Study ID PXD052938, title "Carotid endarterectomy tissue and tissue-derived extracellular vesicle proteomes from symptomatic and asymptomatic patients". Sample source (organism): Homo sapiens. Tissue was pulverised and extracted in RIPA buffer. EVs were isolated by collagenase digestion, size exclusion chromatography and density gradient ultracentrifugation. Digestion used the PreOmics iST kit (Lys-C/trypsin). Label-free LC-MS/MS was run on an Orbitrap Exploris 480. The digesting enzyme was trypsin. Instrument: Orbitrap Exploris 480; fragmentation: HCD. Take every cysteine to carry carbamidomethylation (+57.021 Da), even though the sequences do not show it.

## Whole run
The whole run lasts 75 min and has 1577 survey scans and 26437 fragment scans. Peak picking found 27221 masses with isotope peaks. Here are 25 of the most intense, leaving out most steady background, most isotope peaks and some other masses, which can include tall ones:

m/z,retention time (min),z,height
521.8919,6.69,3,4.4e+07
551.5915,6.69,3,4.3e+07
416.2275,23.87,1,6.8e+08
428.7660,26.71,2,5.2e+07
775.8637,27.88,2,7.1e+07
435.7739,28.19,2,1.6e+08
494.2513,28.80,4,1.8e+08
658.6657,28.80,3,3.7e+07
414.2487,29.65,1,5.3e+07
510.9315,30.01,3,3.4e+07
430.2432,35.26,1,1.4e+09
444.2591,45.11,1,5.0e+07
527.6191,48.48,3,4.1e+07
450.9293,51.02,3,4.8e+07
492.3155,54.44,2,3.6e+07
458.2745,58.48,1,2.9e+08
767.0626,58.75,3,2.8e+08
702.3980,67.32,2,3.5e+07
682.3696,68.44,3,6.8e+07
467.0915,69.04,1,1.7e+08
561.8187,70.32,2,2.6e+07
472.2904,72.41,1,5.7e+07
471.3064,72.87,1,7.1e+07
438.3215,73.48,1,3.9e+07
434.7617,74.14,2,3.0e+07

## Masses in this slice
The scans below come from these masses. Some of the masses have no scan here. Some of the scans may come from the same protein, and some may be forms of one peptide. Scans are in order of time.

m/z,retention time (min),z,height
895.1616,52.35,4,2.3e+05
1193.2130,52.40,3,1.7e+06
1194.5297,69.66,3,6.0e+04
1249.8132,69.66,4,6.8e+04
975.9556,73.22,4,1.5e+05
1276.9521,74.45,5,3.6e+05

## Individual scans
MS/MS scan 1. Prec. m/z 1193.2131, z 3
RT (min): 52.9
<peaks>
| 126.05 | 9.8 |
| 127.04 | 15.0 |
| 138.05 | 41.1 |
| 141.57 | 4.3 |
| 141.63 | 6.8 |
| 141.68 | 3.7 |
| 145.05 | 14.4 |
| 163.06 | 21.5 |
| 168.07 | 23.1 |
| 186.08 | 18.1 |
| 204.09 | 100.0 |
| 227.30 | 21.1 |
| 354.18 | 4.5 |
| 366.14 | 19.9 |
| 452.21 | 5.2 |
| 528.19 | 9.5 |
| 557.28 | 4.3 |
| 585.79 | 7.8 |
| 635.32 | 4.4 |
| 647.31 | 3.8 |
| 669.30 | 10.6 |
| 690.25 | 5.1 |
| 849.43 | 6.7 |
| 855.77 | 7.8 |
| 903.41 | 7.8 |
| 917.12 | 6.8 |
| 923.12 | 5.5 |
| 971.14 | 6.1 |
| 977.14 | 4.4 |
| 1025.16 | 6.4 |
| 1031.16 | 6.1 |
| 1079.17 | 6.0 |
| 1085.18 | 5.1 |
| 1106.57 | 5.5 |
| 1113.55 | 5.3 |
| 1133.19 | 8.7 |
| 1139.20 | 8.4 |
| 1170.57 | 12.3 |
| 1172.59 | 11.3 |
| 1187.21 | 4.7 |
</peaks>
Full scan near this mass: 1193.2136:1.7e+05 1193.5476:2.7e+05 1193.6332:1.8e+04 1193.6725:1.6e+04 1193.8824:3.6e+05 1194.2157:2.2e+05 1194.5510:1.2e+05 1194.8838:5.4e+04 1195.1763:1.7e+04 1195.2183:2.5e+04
Possible identities:
1) QPQPN[Glycan:HexNAc2Hex5]VSELVVGPLPHPSYM[Oxidation]R (confidence 90%)
Source protein: Amine oxidase [copper-containing] 3 (AOC3, Q16853) (or a close relative)
Fragment annotation: 138.05 = HexNAc fragment, 168.07 = HexNAc-2H2O, 186.08 = HexNAc-H2O, 204.09 = HexNAc, 354.18 = b3, 366.14 = HexHexNAc, 452.21 = y7(2+), 528.19 = Hex2HexNAc, 557.28 = y9(2+), 585.79 = y10(2+), 635.32 = y11(2+), 647.31 = b6-17, 669.30 = y5, 849.43 = y15(2+), 903.41 = y7, 923.12 = Y2(3+), 977.14 = Y3(3+), 1031.16 = Y4(3+), 1085.18 = Y5(3+), 1113.55 = y9, 1170.57 = y10

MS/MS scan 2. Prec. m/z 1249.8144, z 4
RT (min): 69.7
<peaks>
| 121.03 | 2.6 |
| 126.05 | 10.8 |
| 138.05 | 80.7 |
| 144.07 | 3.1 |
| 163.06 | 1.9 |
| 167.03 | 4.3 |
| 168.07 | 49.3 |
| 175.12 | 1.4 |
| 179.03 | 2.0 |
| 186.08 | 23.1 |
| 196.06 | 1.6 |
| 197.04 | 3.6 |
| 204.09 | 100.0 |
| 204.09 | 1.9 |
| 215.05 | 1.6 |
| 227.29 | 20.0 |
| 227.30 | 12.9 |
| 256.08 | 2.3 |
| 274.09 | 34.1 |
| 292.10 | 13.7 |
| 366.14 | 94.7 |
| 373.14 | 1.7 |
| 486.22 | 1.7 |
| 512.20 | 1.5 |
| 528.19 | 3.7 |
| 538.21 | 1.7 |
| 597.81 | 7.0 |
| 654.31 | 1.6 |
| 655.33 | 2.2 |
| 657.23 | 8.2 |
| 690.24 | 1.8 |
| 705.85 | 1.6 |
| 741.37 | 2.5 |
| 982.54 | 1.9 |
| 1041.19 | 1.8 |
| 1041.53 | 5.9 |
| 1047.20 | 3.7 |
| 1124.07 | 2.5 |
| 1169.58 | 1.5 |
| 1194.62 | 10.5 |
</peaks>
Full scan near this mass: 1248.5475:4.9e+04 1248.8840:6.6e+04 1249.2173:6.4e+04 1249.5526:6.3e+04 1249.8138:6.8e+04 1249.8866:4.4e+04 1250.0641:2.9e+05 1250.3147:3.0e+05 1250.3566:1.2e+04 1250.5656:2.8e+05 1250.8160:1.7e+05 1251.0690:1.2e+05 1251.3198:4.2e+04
Possible identities: no confident match

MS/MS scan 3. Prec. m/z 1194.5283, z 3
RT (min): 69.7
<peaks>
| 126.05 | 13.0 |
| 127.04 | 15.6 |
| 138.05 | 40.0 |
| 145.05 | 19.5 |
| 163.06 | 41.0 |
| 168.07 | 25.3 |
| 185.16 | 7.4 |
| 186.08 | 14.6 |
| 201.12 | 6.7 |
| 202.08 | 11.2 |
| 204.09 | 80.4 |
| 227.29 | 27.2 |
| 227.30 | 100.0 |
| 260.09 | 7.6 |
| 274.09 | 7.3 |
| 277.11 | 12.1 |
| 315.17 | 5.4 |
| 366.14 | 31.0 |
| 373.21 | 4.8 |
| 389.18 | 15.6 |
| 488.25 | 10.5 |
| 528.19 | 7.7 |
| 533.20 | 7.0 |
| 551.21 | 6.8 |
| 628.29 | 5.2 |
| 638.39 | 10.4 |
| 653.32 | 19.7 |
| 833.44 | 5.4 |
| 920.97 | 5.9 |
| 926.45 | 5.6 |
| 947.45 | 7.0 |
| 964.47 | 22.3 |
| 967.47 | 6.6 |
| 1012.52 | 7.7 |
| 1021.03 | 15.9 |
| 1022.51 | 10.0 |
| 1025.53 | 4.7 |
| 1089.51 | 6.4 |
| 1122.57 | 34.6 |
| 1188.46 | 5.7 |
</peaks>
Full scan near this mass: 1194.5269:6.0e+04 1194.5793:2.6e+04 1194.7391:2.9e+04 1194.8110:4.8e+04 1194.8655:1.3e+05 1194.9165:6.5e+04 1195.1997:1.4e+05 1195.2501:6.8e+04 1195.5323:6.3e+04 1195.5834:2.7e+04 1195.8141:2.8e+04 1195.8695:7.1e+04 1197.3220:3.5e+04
Possible identities:
1) LSPINISLNYSLDESTFK with an N-glycan of about 1541 Da, composition not settled (confidence 90%)
Source protein: Integrin alpha-8 (ITGA8, P53708)
Fragment annotation: 138.05 = HexNAc fragment, 168.07 = HexNAc-2H2O, 186.08 = HexNAc-H2O, 201.12 = b2, 204.09 = HexNAc, 315.17 = int. NIS, 366.14 = HexHexNAc, 528.19 = Hex2HexNAc, 638.39 = b6, 920.97 = y16(2+), 926.45 = y8, 1021.03 = Y0(2+), 1089.51 = y9, 1122.57 = Y1(2+)

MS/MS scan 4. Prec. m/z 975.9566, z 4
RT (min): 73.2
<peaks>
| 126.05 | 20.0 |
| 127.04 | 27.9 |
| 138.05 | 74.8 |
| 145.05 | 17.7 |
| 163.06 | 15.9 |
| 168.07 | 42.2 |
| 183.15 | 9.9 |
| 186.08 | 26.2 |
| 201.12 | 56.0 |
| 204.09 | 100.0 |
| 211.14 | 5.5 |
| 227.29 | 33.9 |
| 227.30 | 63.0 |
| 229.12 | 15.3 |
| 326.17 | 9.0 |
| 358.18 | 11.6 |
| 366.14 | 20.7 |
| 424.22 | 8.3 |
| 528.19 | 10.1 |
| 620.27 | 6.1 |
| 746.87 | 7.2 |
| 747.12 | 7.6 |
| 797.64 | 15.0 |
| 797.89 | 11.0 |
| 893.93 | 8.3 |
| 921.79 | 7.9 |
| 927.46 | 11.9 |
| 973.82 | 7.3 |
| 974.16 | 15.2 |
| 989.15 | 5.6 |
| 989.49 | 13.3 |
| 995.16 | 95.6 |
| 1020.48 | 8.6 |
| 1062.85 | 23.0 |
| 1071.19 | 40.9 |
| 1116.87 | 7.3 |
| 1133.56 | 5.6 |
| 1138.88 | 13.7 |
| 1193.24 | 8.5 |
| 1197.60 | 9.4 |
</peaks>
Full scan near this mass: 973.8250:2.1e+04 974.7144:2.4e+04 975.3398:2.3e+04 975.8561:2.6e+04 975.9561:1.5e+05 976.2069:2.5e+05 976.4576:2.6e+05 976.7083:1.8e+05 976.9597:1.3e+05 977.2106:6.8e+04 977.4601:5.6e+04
Possible identities: no reliable match

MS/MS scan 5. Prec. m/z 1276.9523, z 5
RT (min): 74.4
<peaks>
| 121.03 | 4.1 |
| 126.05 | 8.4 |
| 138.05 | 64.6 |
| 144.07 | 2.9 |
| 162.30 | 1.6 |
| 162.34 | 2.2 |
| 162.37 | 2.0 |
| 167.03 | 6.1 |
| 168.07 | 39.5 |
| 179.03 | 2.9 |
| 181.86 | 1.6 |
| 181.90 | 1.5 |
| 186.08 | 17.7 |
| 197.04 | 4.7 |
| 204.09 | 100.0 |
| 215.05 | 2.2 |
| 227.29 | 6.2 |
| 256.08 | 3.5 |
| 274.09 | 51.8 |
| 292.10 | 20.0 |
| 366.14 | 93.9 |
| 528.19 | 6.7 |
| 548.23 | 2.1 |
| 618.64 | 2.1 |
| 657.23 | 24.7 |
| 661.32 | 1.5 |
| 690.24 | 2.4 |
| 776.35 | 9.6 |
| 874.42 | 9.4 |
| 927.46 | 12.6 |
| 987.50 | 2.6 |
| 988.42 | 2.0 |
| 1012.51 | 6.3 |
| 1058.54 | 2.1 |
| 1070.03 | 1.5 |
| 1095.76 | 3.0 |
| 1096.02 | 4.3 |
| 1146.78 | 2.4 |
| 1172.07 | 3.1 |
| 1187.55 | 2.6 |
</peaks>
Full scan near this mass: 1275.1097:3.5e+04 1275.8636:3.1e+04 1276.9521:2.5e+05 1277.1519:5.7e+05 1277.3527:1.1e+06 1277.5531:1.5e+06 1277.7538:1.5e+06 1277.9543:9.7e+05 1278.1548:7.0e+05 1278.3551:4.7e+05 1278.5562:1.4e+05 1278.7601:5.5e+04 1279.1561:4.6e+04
Possible identities: no confident match

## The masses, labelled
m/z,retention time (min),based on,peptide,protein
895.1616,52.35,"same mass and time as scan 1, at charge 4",QPQPN[Glycan:HexNAc2Hex5]VSELVVGPLPHPSYM[Oxidation]R,AOC3 (or a close relative)
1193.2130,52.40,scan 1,QPQPN[Glycan:HexNAc2Hex5]VSELVVGPLPHPSYM[Oxidation]R,AOC3 (or a close relative)
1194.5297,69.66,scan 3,"LSPINISLNYSLDESTFK, glycosylated (about 1541 Da of glycan, composition uncertain)",ITGA8
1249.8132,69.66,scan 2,unlabelled,-
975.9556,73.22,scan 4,unlabelled,-
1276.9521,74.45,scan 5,unlabelled,-